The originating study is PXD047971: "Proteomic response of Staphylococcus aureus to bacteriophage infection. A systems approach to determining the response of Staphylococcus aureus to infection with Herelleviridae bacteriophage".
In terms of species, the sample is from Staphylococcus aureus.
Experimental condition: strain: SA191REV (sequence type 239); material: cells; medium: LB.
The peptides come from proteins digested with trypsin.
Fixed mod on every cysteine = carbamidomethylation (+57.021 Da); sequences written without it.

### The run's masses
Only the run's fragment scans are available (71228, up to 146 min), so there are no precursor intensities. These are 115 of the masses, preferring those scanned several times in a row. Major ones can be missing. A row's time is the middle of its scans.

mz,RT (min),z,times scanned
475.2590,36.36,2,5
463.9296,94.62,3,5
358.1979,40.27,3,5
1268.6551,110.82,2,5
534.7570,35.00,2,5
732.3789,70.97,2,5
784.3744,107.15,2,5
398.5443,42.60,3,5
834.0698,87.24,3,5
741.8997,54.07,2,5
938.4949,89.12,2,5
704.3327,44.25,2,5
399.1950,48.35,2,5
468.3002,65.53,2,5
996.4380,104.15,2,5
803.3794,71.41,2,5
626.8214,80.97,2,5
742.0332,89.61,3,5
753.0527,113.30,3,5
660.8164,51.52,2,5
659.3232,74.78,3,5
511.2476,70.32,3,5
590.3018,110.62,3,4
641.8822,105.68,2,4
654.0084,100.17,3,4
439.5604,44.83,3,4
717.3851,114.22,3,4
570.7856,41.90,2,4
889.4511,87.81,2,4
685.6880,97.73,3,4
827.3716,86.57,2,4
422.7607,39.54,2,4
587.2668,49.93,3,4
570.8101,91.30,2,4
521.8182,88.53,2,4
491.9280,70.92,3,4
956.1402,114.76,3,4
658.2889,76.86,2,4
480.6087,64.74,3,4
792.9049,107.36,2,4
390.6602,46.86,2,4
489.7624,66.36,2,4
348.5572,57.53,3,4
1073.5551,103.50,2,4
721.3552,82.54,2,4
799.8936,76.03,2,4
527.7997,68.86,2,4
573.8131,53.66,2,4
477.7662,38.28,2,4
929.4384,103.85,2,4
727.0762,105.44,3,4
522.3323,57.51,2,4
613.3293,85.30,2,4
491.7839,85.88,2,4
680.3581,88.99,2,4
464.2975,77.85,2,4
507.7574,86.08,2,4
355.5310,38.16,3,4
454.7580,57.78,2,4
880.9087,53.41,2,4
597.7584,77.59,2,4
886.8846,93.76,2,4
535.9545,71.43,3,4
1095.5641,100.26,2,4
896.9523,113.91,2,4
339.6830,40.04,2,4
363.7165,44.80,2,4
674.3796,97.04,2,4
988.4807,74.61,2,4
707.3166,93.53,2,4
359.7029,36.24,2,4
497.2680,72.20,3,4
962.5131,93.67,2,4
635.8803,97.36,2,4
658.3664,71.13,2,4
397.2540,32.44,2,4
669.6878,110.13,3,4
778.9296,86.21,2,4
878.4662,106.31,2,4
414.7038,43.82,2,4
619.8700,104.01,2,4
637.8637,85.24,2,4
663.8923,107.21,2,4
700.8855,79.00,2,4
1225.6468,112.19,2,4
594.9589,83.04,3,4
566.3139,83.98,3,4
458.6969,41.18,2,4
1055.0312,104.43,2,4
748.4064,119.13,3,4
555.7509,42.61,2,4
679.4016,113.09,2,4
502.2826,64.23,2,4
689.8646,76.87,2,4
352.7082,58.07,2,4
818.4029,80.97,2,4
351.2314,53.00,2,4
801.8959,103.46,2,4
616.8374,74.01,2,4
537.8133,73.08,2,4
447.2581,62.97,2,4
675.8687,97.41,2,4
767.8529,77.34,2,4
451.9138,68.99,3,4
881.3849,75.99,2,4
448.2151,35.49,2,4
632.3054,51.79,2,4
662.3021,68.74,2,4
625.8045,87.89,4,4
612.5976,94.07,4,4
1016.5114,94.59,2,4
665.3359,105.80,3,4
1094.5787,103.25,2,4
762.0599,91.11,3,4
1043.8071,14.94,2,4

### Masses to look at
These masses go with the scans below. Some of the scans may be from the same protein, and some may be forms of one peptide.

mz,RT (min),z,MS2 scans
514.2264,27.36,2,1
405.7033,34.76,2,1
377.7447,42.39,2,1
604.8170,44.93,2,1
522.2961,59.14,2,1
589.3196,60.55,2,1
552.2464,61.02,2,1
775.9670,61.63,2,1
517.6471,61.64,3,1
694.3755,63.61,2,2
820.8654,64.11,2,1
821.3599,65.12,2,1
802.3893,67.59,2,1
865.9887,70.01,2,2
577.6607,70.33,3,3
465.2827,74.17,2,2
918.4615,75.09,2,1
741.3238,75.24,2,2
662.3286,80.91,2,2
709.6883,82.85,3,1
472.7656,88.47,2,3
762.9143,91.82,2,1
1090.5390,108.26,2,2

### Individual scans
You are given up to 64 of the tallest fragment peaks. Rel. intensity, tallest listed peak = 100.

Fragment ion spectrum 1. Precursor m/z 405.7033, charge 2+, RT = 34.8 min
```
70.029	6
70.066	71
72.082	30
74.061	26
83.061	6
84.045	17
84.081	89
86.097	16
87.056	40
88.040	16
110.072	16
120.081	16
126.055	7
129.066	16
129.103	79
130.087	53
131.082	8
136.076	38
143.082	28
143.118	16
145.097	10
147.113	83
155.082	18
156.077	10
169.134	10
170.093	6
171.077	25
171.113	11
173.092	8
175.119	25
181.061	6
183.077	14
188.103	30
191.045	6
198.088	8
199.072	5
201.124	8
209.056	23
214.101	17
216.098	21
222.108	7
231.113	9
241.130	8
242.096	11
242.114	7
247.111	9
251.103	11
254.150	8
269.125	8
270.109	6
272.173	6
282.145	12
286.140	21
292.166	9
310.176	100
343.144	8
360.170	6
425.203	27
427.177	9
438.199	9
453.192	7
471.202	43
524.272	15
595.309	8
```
Peak identities:
72.08  V immonium
74.06  T immonium
84.08  K-NH3 immonium
87.06  a1
88.04  D immonium
129.10  y1-H2O
130.09  y1-NH3
136.08  Y immonium
147.11  y1
188.10  a2
198.09  b2-H2O
199.07  b2-NH3
216.10  b2
269.13  b3-H2O
270.11  b3-NH3
286.14  internal AVD
292.17  y2-H2O
310.18  y2
425.20  y3
524.27  y4
595.31  y5
Ranking:
  NTAVDYK (confidence 99%)
Protein: Large ribosomal subunit assembly factor BipA (typA, A0A6A9GV69)

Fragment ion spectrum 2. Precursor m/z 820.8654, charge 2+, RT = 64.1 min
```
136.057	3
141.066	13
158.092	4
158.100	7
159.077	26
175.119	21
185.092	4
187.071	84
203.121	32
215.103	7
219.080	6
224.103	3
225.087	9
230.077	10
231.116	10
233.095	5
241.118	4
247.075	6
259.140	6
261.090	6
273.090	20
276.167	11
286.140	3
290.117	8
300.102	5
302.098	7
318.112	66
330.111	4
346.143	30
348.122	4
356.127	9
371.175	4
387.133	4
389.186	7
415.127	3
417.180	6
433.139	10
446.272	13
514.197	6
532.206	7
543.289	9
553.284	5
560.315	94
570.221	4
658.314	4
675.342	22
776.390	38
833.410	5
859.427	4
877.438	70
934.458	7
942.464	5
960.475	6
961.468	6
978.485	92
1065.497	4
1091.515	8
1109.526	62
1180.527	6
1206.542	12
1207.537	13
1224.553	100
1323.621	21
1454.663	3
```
Peak identities:
158.09  y1-NH3
159.08  a2
175.12  y1
187.07  b2
203.12  internal MV-CO
215.10  internal VD
219.08  internal DM-CO
230.08  internal DN
231.12  internal MV
233.10  internal MT
247.08  internal DM
259.14  y2-NH3
261.09  internal EM
276.17  y2
290.12  a3
300.10  b3-H2O
318.11  b3
330.11  internal DMT-H2O
346.14  internal MVD
348.12  internal DMT
389.19  a4
417.18  b4
446.27  y4
514.20  b5-H2O
532.21  b5
543.29  y5-NH3
560.32  y5
658.31  y6-NH3
675.34  y6
776.39  y7
859.43  y8-H2O
877.44  y8
960.48  y9-H2O
961.47  y9-NH3
978.49  y9
1091.52  y10-H2O
1109.53  y10
1206.54  y11-H2O
1207.54  y11-NH3
1224.55  y11
1323.62  y12
1454.66  y13
Ranking:
  GEMVDMTTTDNGLTR (confidence 99%)
Protein: Large ribosomal subunit assembly factor BipA (typA, A0A6A9GV69)

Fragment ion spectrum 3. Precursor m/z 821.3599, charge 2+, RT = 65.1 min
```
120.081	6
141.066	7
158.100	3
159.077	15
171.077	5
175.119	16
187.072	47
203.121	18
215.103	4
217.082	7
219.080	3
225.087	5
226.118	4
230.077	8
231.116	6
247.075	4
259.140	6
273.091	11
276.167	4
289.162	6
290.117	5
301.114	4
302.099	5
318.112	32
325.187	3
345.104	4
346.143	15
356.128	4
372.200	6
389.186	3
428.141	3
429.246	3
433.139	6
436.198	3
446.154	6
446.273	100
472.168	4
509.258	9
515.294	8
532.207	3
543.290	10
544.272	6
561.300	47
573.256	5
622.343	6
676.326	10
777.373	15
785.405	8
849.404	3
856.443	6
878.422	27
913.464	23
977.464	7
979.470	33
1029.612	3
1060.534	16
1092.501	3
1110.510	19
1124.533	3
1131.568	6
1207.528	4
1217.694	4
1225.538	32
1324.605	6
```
Relative to scan 2, the neutral mass is about 0.99 Da heavier. The peaks in common include that scan's b2, b3, b5, y1, y2 and y4. Moved by the same mass: scan 2's y5 to 561.30, y6 to 676.33, y7 to 777.37, y8 to 878.42, y9 to 979.47.
Peak identities:
159.08  a2
175.12  y1
187.07  b2
203.12  internal MV-CO
215.10  internal VD
217.08  internal TD
219.08  internal DM-CO
231.12  internal MV
247.08  internal DM
259.14  y2-NH3
276.17  y2
290.12  a3
318.11  b3
346.14  internal MVD
429.25  y4-NH3
446.27  y4
532.21  b5
543.29  y5-H2O
544.27  y5-NH3
561.30  y5
676.33  y6
777.37  y7
878.42  y8
979.47  y9
1092.50  y10-H2O
1110.51  y10
1207.53  y11-H2O
1225.54  y11
1324.61  y12
Ranking:
  GEMVDMTTTDN(deam)GLTR (confidence 99%)
Protein: Large ribosomal subunit assembly factor BipA (typA, A0A6A9GV69)

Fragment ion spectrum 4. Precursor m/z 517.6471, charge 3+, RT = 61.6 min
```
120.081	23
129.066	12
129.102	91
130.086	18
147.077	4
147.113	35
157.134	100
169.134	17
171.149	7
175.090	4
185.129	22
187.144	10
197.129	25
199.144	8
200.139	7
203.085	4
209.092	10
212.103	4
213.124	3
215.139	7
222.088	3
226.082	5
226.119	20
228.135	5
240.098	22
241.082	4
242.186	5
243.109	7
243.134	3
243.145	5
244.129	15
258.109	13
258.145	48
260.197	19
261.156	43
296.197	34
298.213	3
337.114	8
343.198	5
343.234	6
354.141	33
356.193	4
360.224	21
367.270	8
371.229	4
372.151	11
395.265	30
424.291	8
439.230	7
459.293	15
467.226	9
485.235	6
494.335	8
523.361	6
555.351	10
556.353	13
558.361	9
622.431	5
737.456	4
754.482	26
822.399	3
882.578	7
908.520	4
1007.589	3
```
Peak identities:
129.10  y1-H2O
130.09  y1-NH3
147.11  y1
157.13  a2
185.13  b2
243.15  y2-H2O
244.13  y2-NH3
261.16  y2
296.20  internal PVV
298.21  internal VVV
343.20  y3-NH3
354.14  internal EQN-H2O
356.19  internal QNL
360.22  y3
372.15  internal EQN
395.27  internal PVVV
424.29  internal KPVV
459.29  y4
485.24  internal LEQN
494.34  internal PVVVV
555.35  y10^2+
558.36  y5
737.46  y7-NH3
754.48  y7
882.58  y8
Ranking:
  ALEQNLKPVVVVNK (confidence 99%)
Protein: Large ribosomal subunit assembly factor BipA (typA, A0A6A9GV69)

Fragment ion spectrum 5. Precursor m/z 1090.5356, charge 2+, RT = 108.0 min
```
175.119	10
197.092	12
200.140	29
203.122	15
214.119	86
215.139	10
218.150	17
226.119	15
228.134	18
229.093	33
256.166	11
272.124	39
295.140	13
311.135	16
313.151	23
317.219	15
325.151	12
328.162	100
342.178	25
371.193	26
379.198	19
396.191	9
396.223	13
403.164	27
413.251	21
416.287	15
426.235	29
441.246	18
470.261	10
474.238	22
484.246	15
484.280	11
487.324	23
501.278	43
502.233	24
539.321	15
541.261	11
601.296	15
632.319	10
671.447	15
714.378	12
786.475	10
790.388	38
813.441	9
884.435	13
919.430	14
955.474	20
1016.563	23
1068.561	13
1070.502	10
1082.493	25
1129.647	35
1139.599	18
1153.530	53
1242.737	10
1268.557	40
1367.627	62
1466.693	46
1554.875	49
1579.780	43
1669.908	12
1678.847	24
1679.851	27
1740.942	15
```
Peak identities:
175.12  y1
203.12  a2
256.17  internal GVV
272.12  internal VDG
371.19  internal VDGV
403.16  b4
474.24  a5
501.28  y4
502.23  b5
601.30  b6
632.32  y5
714.38  b7
790.39  y7
919.43  y8
1082.49  y9
1153.53  y10
1268.56  y11
1367.63  y12
1466.69  y13
1579.78  y14
1678.85  y15
1679.85  y15 M+1
Ranking:
  MVDGVVLVVDAYEGTMPQTR (confidence 99%)
Protein: Large ribosomal subunit assembly factor BipA (typA, A0A6A9GV69)

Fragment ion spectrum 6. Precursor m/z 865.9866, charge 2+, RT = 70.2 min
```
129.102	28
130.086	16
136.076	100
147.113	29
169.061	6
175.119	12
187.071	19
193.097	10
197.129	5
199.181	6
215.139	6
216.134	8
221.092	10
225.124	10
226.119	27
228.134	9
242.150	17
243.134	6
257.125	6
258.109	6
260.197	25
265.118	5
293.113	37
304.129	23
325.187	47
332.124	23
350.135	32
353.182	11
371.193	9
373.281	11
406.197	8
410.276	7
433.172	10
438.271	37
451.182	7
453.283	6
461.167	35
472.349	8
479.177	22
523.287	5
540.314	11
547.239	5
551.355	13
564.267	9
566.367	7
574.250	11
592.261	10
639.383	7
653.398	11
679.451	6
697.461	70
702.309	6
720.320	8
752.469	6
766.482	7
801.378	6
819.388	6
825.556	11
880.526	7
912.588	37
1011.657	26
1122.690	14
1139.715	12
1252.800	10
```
Peak identities:
129.10  y1-H2O
130.09  y1-NH3
136.08  Y immonium
147.11  y1
169.06  b2-H2O
187.07  b2
193.10  internal GY-CO
215.14  internal EL-CO
216.13  internal SK
221.09  internal GY
225.12  internal EL-H2O
226.12  internal PQ
228.13  internal QV
242.15  internal LQ
243.13  internal EL
260.20  y2
265.12  internal YE-CO
293.11  internal YE
325.19  internal PQV
332.12  b3-H2O
350.14  b3
353.18  internal ELQ-H2O
371.19  internal ELQ
373.28  y3
406.20  internal YEL
438.27  internal PQVI
451.18  a4
453.28  internal KPQV
461.17  b4-H2O
472.35  y4
479.18  b4
551.36  internal PQVII
564.27  a5
574.25  b5-H2O
592.26  b5
697.46  y6
702.31  b6-H2O
720.32  b6
801.38  b7-H2O
819.39  b7
825.56  y7
912.59  y8
1011.66  y9
1122.69  y10-NH3
1139.72  y10
1252.80  y11
Ranking:
  EGYELQVSKPQVIIK (confidence 99%)
Protein: Large ribosomal subunit assembly factor BipA (typA, A0A6A9GV69)

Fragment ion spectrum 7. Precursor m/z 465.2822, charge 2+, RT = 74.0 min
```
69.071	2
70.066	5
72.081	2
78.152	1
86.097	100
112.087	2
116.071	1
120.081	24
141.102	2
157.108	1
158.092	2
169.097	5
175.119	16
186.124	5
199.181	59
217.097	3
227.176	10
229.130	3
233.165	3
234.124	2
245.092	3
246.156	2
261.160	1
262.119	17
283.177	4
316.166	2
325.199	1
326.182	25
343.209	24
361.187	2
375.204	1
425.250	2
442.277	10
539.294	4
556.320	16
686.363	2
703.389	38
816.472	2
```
Peak identities:
70.07  P immonium
72.08  V immonium
86.10  L/I immonium
112.09  R-NH3 immonium
120.08  F immonium
141.10  internal PA-CO
157.11  y1-H2O
158.09  y1-NH3
169.10  internal PA
175.12  y1
199.18  a2
227.18  b2
229.13  y2-NH3
233.17  internal IF-CO
234.12  internal FN-CO
246.16  y2
261.16  internal IF
262.12  internal FN
325.20  y3-H2O
326.18  y3-NH3
343.21  y3
361.19  internal FNV
375.20  internal IFN
425.25  y4-NH3
442.28  y4
539.29  y5-NH3
556.32  y5
686.36  y6-NH3
703.39  y6
816.47  y7
Ranking:
  LIFNVPAR (confidence 99%)
Protein: Large ribosomal subunit assembly factor BipA (typA, A0A6A9GV69)

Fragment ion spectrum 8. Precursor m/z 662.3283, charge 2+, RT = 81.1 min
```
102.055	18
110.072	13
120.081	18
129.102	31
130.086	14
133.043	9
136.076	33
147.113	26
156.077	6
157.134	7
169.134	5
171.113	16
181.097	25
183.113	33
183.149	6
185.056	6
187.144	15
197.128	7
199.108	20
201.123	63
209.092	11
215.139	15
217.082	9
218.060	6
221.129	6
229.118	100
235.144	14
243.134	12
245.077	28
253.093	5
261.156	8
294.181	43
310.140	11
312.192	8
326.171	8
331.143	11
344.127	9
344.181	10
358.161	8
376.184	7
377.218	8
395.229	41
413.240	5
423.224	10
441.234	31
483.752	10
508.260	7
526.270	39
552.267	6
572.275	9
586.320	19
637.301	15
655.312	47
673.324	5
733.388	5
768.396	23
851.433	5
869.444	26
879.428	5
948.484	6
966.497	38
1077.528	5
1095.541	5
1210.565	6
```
Peak identities:
102.06  E immonium
120.08  F immonium
129.10  y1-H2O
130.09  y1-NH3
147.11  y1
171.11  internal PT-CO
181.10  internal PT-H2O
187.14  internal TL-CO
197.13  internal TL-H2O
199.11  internal PT
201.12  a2
215.14  internal TL
217.08  internal DE-CO
229.12  b2
243.13  internal LE
245.08  internal DE
294.18  y2
312.19  internal PTL
326.17  internal TLE-H2O
344.18  internal TLE
358.16  b3
376.18  y6-NH3^2+
377.22  y3-H2O
395.23  y3
441.23  internal EPTL
483.75  y8^2+
508.26  y4-H2O
526.27  y4
572.28  internal PTLEM
637.30  y5-H2O
655.31  y5
673.32  internal PTLEMT
768.40  y6
851.43  y7-H2O
869.44  y7
948.48  y8-H2O
966.50  y8
1077.53  y9-H2O
1095.54  y9
1210.57  y10
Ranking:
  IDEPTLEMTFK (confidence 99%)
Protein: Large ribosomal subunit assembly factor BipA (typA, A0A6A9GV69)

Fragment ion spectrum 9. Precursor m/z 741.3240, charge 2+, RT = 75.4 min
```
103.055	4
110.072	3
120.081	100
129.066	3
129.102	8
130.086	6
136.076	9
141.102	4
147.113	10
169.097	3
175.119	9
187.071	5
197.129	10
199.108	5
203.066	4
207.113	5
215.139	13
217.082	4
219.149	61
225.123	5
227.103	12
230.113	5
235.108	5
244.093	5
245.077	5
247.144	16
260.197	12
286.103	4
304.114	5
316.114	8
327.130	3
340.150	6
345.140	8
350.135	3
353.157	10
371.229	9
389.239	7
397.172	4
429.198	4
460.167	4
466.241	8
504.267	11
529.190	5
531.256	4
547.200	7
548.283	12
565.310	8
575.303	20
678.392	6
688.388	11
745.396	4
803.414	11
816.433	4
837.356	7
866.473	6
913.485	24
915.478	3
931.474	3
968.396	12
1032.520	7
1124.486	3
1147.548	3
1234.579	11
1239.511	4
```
Peak identities:
120.08  F immonium
175.12  y1
215.14  a2
225.12  b2-H2O
340.15  b3-H2O
397.17  b4-H2O
531.26  y4-NH3
548.28  y4
837.36  y6
968.40  y7
1124.49  y9
1239.51  y10
Ranking:
  EIDGVMCEPFER (confidence 99%)
Protein: Large ribosomal subunit assembly factor BipA (typA, A0A6A9GV69)
Likely also present: VFSDTQDIADELK (2+), giving y1 147.11, b2 247.14, y2 260.20, y3 389.24, y4 504.27, y5 575.30, y6 688.39, y7 803.41, y8 931.47, y9 1032.52, y10 1147.55, y11 1234.58

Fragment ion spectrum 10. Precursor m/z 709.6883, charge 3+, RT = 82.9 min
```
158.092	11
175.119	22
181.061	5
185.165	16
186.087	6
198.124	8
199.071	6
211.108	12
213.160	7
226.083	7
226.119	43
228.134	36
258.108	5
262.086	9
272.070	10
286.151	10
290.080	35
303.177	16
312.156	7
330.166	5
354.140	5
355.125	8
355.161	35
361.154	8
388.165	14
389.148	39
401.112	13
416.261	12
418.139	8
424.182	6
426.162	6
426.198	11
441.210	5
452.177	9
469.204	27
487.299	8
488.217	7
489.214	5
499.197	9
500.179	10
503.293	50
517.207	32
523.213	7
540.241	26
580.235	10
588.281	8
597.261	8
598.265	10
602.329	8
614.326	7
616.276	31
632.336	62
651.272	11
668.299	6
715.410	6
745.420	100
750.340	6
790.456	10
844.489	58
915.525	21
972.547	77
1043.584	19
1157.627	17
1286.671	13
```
Peak identities:
158.09  y1-NH3
175.12  y1
185.17  internal VI-CO
186.09  internal NA
198.12  internal PQ-CO
211.11  b2-NH3
213.16  internal VI
226.12  internal PQ
228.13  b2
258.11  internal QE
262.09  internal CE-CO
272.07  internal CE-H2O
286.15  y3-NH3
290.08  internal CE
303.18  y3
312.16  internal IES-H2O
330.17  internal IES
355.16  internal PQE
388.17  b3
389.15  internal CEV
416.26  y4
418.14  internal QCE
469.20  internal PQEN
489.21  a4
499.20  b4-H2O
500.18  b4-NH3
503.29  y5
517.21  b4
540.24  internal PQENA
588.28  a5
597.26  internal PQENAG
598.27  b5-H2O
614.33  y6-H2O
616.28  b5
632.34  y6
745.42  y7
844.49  y8
915.53  y9
972.55  y10
1043.58  y11
1157.63  y12
1286.67  y13
Ranking:
  VQCEVPQENAGAVIESLGAR (confidence 99%)
Protein: Large ribosomal subunit assembly factor BipA (typA, A0A6A9GV69)

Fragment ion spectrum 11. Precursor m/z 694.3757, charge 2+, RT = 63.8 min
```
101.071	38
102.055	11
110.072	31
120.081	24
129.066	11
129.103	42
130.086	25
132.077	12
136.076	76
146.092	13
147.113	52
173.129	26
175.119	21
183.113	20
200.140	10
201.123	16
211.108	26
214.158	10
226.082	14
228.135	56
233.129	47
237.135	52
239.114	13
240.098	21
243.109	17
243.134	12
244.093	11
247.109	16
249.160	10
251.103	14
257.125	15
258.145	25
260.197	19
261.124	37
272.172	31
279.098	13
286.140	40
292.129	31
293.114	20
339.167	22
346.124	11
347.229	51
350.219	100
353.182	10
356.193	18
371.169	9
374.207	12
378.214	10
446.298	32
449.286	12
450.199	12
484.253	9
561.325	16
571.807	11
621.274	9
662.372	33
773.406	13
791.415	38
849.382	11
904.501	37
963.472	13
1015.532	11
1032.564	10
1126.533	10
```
Peak identities:
101.07  Q immonium
102.06  E immonium
129.10  y1-H2O
130.09  y1-NH3
147.11  y1
200.14  a2
211.11  b2-NH3
228.14  b2
260.20  y2
339.17  b3-NH3
346.12  internal ETD
347.23  y3
356.19  b3
371.17  internal NQQ
446.30  y4
484.25  b4
561.33  y5
571.81  y10-H2O^2+
662.37  y6
773.41  y7-H2O
791.42  y7
904.50  y8
1015.53  y9-NH3
1032.56  y9
Ranking:
  LNQQLETDVSLK (confidence 99%)
Protein: Large ribosomal subunit assembly factor BipA (typA, A0A6A9GV69)

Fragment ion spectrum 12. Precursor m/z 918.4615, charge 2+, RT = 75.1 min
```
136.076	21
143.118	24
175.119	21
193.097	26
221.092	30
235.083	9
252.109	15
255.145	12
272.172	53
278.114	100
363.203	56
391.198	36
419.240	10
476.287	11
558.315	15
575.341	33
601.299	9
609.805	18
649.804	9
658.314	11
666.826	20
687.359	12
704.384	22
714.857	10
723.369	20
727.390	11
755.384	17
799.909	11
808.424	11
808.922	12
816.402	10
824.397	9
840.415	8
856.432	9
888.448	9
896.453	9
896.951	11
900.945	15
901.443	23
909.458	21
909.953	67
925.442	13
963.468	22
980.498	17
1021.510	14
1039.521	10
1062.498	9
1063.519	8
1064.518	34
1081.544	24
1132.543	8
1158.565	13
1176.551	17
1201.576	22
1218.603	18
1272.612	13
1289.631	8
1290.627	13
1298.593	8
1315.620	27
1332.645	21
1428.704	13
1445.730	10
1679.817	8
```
Peak identities:
136.08  Y immonium
175.12  y1
193.10  a2
221.09  b2
252.11  internal NH
255.15  y2-NH3
272.17  y2
278.11  b3
363.20  a4
391.20  b4
558.32  y4-NH3
575.34  y4
601.30  b6-NH3
609.81  y9^2+
658.31  y10-NH3^2+
666.83  y10^2+
687.36  y5-NH3
704.38  y5
714.86  y11-NH3^2+
723.37  y11^2+
727.39  a7
755.38  b7
799.91  y13-NH3^2+
808.42  y13^2+
808.92  y13^2+ M+1
816.40  y6-NH3
856.43  b8
909.46  p-H2O^2+
909.95  p-NH3^2+
963.47  y7-NH3
980.50  y7
1064.52  y8-NH3
1081.54  y8
1132.54  b10
1201.58  y9-NH3
1218.60  y9
1315.62  y10-NH3
1332.65  y10
1428.70  y11-NH3
1445.73  y11
Ranking:
  GYGIINHTFEEFRPR (confidence 99%)
Protein: Large ribosomal subunit assembly factor BipA (typA, A0A6A9GV69)

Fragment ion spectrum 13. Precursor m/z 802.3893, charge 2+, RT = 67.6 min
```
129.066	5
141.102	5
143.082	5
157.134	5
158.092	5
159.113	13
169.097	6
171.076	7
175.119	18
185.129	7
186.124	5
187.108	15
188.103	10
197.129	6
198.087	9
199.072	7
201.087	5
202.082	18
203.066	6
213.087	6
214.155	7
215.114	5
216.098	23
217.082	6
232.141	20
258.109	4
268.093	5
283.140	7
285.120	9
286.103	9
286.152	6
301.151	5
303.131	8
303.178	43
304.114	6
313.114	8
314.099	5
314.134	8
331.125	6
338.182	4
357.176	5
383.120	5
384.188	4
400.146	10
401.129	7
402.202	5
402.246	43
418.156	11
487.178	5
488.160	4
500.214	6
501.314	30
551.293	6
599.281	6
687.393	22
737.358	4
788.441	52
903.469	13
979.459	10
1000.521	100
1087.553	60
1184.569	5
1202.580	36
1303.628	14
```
Peak identities:
129.07  internal AG
158.09  y1-NH3
159.11  a2
169.10  b2-H2O
175.12  y1
187.11  b2
188.10  internal NT-CO
198.09  internal NT-H2O
199.07  internal TD-H2O
202.08  internal SN
203.07  internal DS
213.09  internal PD
215.11  y2-NH3
216.10  internal NT
217.08  internal TD
232.14  y2
283.14  b3-H2O
285.12  internal SNT-H2O
286.10  internal TDS-H2O
286.15  y3-NH3
301.15  b3
303.13  internal SNT
303.18  y3
304.11  internal TDS
313.11  internal NTD-H2O
314.13  internal PDT
331.13  internal NTD
384.19  b4-H2O
402.20  b4
402.25  y4
418.16  internal SNTD
500.21  internal PDTW
501.31  y5
599.28  internal PDTWV
687.39  y6
788.44  y7
903.47  y8
1000.52  y9
1087.55  y10
1184.57  y11-H2O
1202.58  y11
1303.63  y12
Ranking:
  VSNTDSPDTWVVAGR (confidence 99%)
Protein: Large ribosomal subunit assembly factor BipA (typA, A0A6A9GV69)

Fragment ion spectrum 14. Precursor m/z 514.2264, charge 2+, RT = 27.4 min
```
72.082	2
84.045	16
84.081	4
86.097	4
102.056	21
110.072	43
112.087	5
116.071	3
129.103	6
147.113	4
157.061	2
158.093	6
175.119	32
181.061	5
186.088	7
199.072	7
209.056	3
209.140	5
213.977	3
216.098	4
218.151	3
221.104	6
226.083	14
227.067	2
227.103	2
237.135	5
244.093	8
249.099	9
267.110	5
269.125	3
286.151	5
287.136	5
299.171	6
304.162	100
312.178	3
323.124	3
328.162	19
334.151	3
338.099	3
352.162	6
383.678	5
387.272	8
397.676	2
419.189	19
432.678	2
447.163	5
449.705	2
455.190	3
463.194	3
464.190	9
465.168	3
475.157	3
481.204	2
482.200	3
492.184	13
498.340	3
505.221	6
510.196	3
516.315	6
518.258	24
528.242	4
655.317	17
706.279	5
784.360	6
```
Peak identities:
72.08  V immonium
84.05  E-H2O immonium
102.06  a1
110.07  H immonium
112.09  R-NH3 immonium
158.09  y1-NH3
175.12  y1
209.14  internal HV-CO
216.10  a2
226.08  b2-H2O
227.07  b2-NH3
237.14  internal HV
244.09  b2
249.10  internal EH-H2O
267.11  internal EH
286.15  y2-H2O
287.14  y2-NH3
304.16  y2
328.16  y5^2+
352.16  internal HVD
383.68  y6-H2O^2+
419.19  y3
449.71  y7^2+
481.20  internal EHVD
482.20  a4
492.18  b4-H2O
505.22  p-H2O^2+
510.20  b4
518.26  y4
655.32  y5
706.28  b6-H2O
784.36  y6
Ranking:
  ENEHVDER (confidence 99%)
Protein: Large ribosomal subunit assembly factor BipA (typA, A0A6A9GV69)

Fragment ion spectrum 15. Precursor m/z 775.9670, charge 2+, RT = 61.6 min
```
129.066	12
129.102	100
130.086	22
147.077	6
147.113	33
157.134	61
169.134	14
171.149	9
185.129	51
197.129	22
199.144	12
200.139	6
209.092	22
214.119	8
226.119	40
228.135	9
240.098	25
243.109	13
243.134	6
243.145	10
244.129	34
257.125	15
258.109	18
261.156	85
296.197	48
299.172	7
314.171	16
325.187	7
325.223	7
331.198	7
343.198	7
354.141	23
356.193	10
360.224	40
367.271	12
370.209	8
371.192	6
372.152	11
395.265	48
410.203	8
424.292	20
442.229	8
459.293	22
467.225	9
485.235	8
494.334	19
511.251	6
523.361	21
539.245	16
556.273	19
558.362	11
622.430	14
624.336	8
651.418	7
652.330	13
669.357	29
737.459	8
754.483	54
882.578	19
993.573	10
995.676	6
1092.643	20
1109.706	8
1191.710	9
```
Same neutral mass as scan 4, in a different charge state and at about the same time. Shared peaks include that scan's b2, y1, y2, y3, y4, y5, y7 and y8.
Peak identities:
129.10  y1-H2O
130.09  y1-NH3
147.11  y1
157.13  a2
169.13  internal PV-CO
171.15  internal VV-CO
185.13  b2
197.13  internal PV
199.14  internal VV
200.14  internal NL-CO
214.12  internal VN
228.14  internal NL
240.10  internal EQ-H2O
243.11  internal QN
243.13  internal LE
243.15  y2-H2O
244.13  y2-NH3
258.11  internal EQ
261.16  y2
296.20  internal PVV
314.17  b3
325.22  internal KPV
343.20  y3-NH3
354.14  internal EQN-H2O
356.19  internal QNL
360.22  y3
371.19  internal LEQ
372.15  internal EQN
395.27  internal PVVV
424.29  internal KPVV
442.23  b4
459.29  y4
485.24  internal LEQN
494.33  internal PVVVV
539.25  b5-NH3
556.27  b5
558.36  y5
652.33  b6-NH3
669.36  b6
737.46  y7-NH3
754.48  y7
882.58  y8
993.57  b9
1092.64  b10
1109.71  y10
1191.71  b11
Ranking:
  ALEQNLKPVVVVNK (confidence 99%)
Protein: Large ribosomal subunit assembly factor BipA (typA, A0A6A9GV69)

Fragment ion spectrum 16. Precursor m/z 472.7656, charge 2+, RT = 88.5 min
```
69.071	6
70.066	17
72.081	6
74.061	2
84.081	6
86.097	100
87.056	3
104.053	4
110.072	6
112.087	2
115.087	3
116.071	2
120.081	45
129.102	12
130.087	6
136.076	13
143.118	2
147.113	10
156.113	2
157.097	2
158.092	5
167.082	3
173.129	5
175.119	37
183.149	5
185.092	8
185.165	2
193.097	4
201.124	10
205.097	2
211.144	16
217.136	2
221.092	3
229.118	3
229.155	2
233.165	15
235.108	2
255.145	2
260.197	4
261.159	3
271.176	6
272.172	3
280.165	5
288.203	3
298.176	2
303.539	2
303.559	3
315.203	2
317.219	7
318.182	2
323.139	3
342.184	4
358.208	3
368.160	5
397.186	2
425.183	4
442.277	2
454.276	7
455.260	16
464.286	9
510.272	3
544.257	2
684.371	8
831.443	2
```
Peak identities:
84.08  K-NH3 immonium
86.10  L/I immonium
120.08  F immonium
129.10  y1-H2O
130.09  y1-NH3
136.08  Y immonium
147.11  y1
193.10  internal GY-CO
205.10  internal FG
221.09  internal GY
233.17  a2
260.20  y2
261.16  b2
317.22  y3
318.18  b3
368.16  internal FGY
425.18  internal GYFG
464.29  y4
684.37  y6
831.44  y7
Ranking:
  IFGYFGLK (confidence 99%)
Protein: Large ribosomal subunit assembly factor BipA (typA, A0A6A9GV69)

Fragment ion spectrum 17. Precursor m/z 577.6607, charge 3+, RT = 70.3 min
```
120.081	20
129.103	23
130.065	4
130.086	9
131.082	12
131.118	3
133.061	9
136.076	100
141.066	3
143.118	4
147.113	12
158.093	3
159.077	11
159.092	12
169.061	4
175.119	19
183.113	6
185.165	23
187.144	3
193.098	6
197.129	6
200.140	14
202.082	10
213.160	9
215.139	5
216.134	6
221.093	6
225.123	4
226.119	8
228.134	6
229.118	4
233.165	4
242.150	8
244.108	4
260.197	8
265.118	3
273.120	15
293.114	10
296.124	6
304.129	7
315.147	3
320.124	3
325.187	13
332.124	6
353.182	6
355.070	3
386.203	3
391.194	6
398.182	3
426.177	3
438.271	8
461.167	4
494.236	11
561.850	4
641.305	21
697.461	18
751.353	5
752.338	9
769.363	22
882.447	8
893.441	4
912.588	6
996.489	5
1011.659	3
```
Same neutral mass as scan 6, at another charge and at about the same time. Recurring here: that scan's y1, y2, y6, y8 and y9.
Peak identities:
129.10  y1-H2O
130.09  y1-NH3
136.08  Y immonium
147.11  y1
159.08  a2
169.06  b2-H2O
187.14  y3^2+
260.20  y2
325.19  internal PQV
332.12  b3-H2O
438.27  internal PQVI
461.17  b4-H2O
561.85  y10-NH3^2+
697.46  y6
912.59  y8
1011.66  y9
Ranking:
  EGYELQVSKPQVIIK (confidence 90%)
Protein: Large ribosomal subunit assembly factor BipA (typA, A0A6A9GV69)
Likely also present: SANIQFGFDR (2+), giving y1 175.12, b3 273.12, b4 386.20, y4 494.24, y5 641.31, y6 769.36, y7 882.45, y8 996.49

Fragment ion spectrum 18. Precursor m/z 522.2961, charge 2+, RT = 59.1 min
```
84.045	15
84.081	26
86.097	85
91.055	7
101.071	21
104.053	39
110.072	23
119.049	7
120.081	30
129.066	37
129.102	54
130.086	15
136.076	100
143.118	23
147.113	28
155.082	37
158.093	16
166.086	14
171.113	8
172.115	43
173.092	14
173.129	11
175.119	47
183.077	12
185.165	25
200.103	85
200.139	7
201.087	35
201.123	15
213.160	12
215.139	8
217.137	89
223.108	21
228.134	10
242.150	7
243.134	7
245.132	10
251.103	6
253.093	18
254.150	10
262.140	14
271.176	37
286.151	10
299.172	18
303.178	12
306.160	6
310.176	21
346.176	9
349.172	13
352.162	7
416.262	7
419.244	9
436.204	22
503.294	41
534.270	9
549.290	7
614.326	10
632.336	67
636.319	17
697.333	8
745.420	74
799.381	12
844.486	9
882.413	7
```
Compared with scan 10, this peptide measures about 1083.47 Da lighter. Recurring here: scan 10's y1, y3, y4, y5, y6, y7 and y8.
Peak identities:
84.05  E-H2O immonium
86.10  L/I immonium
101.07  a2
129.07  b2
158.09  y1-NH3
175.12  y1
200.10  b3
228.13  internal GAV
242.15  internal LGA
271.18  a4
286.15  y3-NH3
299.17  b4
303.18  y3
416.26  y4
503.29  y5
614.33  y6-H2O
632.34  y6
745.42  y7
844.49  y8
Ranking:
  AGAVIESLGAR (confidence 99%)
Protein: Large ribosomal subunit assembly factor BipA (typA, A0A6A9GV69)

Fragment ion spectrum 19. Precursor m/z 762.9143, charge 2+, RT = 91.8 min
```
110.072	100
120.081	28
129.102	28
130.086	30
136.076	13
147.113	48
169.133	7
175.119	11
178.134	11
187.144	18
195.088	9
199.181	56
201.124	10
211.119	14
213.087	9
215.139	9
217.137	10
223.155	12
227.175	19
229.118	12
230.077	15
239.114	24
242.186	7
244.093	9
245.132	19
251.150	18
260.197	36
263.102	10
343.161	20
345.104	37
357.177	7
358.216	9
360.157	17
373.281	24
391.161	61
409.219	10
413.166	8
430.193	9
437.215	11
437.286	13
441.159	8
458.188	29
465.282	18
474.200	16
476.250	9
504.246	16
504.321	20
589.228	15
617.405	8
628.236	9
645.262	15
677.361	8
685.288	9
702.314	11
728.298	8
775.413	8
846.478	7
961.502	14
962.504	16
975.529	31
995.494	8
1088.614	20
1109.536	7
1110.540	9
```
Peak identities:
110.07  H immonium
175.12  y1
409.22  a4
437.22  b4
775.41  y6
975.53  y8
1088.61  y9
Ranking:
  GELHLSILIENMR (confidence 90%)
Protein: Large ribosomal subunit assembly factor BipA (typA, A0A6A9GV69)

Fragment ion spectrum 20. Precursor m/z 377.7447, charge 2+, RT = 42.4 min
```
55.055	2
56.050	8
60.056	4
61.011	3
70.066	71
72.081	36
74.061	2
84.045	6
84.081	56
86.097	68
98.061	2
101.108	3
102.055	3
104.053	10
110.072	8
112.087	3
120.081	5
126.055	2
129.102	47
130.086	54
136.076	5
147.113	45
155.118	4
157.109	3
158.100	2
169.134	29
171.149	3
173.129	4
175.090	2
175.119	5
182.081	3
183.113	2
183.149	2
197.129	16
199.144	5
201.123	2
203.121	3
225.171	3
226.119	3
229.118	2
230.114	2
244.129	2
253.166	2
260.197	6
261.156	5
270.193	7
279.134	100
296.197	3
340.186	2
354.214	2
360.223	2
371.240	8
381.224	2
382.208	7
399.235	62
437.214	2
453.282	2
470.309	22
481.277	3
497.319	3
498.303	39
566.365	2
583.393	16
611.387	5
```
Compared with scan 15, the neutral mass is about 796.44 Da lighter. Shared peaks include that scan's y1, y2 and y3. Moved by the same mass: scan 15's b9 to 197.13 (b2 here), b10 to 296.20 (b3 here).
Peak identities:
70.07  P immonium
72.08  V immonium
84.08  K-NH3 immonium
101.11  K immonium
129.10  y1-H2O
130.09  y1-NH3
147.11  y1
169.13  a2
197.13  b2
244.13  y2-NH3
261.16  y2
296.20  b3
360.22  y3
Ranking:
  PVVVVNK (confidence 90%)
Protein: Large ribosomal subunit assembly factor BipA (typA, A0A6A9GV69)

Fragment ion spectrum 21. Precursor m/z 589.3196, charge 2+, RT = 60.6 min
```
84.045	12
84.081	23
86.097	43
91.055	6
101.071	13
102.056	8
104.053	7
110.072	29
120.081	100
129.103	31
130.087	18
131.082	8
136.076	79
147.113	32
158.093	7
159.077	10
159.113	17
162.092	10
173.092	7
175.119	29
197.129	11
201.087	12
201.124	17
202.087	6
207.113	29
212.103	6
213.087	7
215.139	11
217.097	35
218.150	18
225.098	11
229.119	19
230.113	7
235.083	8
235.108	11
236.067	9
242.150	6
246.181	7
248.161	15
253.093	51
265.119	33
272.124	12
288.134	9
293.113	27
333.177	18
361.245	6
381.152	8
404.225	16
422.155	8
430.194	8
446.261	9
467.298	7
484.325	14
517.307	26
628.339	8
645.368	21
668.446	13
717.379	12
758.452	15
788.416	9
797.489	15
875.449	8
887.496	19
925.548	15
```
Peak identities:
84.05  E-H2O immonium
86.10  L/I immonium
101.07  Q immonium
102.06  E immonium
110.07  H immonium
158.09  y1-NH3
175.12  y1
225.10  a2
235.08  b2-H2O
253.09  b2
381.15  b3
467.30  y4-NH3
484.33  y4
668.45  y6
797.49  y7
925.55  y8
Ranking:
  DHQEALPVLR (confidence 99%)
Protein: Large ribosomal subunit assembly factor BipA (typA, A0A6A9GV69)

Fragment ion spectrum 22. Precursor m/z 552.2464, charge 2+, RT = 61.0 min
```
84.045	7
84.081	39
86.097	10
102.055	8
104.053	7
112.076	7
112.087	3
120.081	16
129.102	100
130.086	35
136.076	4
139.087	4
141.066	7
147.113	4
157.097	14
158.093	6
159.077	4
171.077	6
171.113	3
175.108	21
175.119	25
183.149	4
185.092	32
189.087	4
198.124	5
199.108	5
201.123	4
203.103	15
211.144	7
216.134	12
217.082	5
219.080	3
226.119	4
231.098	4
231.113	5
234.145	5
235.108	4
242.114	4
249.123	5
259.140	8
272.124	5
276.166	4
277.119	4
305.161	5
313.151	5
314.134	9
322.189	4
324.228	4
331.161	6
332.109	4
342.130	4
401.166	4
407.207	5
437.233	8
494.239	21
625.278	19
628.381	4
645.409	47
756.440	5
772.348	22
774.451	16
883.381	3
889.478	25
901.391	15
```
Peak identities:
84.05  E-H2O immonium
102.06  E immonium
104.05  M immonium
112.09  R-NH3 immonium
120.08  F immonium
158.09  y1-NH3
175.11  a2
175.12  y1
185.09  b2-H2O
203.10  b2
259.14  y2-NH3
276.17  y2
314.13  b3-H2O
407.21  y3
494.24  y4
625.28  y5
772.35  y6
883.38  y7-H2O
901.39  y7
Ranking:
  TTEFMSMTR (confidence 99%)
Protein: Large ribosomal subunit assembly factor BipA (typA, A0A6A9GV69)

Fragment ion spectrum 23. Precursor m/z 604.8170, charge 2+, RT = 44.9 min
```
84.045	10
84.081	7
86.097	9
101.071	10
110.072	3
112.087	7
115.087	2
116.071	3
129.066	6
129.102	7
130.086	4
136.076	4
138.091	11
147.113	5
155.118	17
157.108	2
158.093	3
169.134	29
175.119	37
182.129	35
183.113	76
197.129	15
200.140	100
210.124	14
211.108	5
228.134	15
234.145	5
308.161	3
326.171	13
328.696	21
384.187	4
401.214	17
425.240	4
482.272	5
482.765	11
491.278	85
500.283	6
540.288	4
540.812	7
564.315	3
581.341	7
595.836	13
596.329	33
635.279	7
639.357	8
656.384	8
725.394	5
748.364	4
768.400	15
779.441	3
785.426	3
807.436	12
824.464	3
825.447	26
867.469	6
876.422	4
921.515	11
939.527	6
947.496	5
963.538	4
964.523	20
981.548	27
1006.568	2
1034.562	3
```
Peak identities: none made
Ranking: no confident match

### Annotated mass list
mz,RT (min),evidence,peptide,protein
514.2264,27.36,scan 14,ENEHVDER,typA
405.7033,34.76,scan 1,NTAVDYK,typA
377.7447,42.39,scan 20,PVVVVNK,typA
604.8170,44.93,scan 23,no label,-
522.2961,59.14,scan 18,AGAVIESLGAR,typA
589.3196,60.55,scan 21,DHQEALPVLR,typA
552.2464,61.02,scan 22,TTEFMSMTR,typA
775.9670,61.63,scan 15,ALEQNLKPVVVVNK,typA
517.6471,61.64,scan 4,ALEQNLKPVVVVNK,typA
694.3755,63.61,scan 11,LNQQLETDVSLK,typA
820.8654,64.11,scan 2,GEMVDMTTTDNGLTR,typA
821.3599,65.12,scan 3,GEMVDMTTTDN(deam)GLTR,typA
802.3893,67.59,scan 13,VSNTDSPDTWVVAGR,typA
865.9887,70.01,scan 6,EGYELQVSKPQVIIK,typA
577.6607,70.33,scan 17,EGYELQVSKPQVIIK,typA
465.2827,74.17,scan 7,LIFNVPAR,typA
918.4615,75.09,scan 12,GYGIINHTFEEFRPR,typA
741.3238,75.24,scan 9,EIDGVMCEPFER,typA
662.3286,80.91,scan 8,IDEPTLEMTFK,typA
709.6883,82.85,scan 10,VQCEVPQENAGAVIESLGAR,typA
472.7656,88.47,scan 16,IFGYFGLK,typA
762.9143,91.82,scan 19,GELHLSILIENMR,typA
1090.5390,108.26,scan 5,MVDGVVLVVDAYEGTMPQTR,typA

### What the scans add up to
- Scans 1, 2, 3, 4, 5, 6, 7, 8, 9, 10, 11, 12, 13, 14, 15, 16, 17, 18, 19, 20, 21 and 22: 19 peptides of Large ribosomal subunit assembly factor BipA (typA, A0A6A9GV69). These scans cover residues 37-44, 63-69, 94-113, 119-132, 257-264, 295-315, 338-377, 379-425, 427-449 and 455-478 of its 615 residues.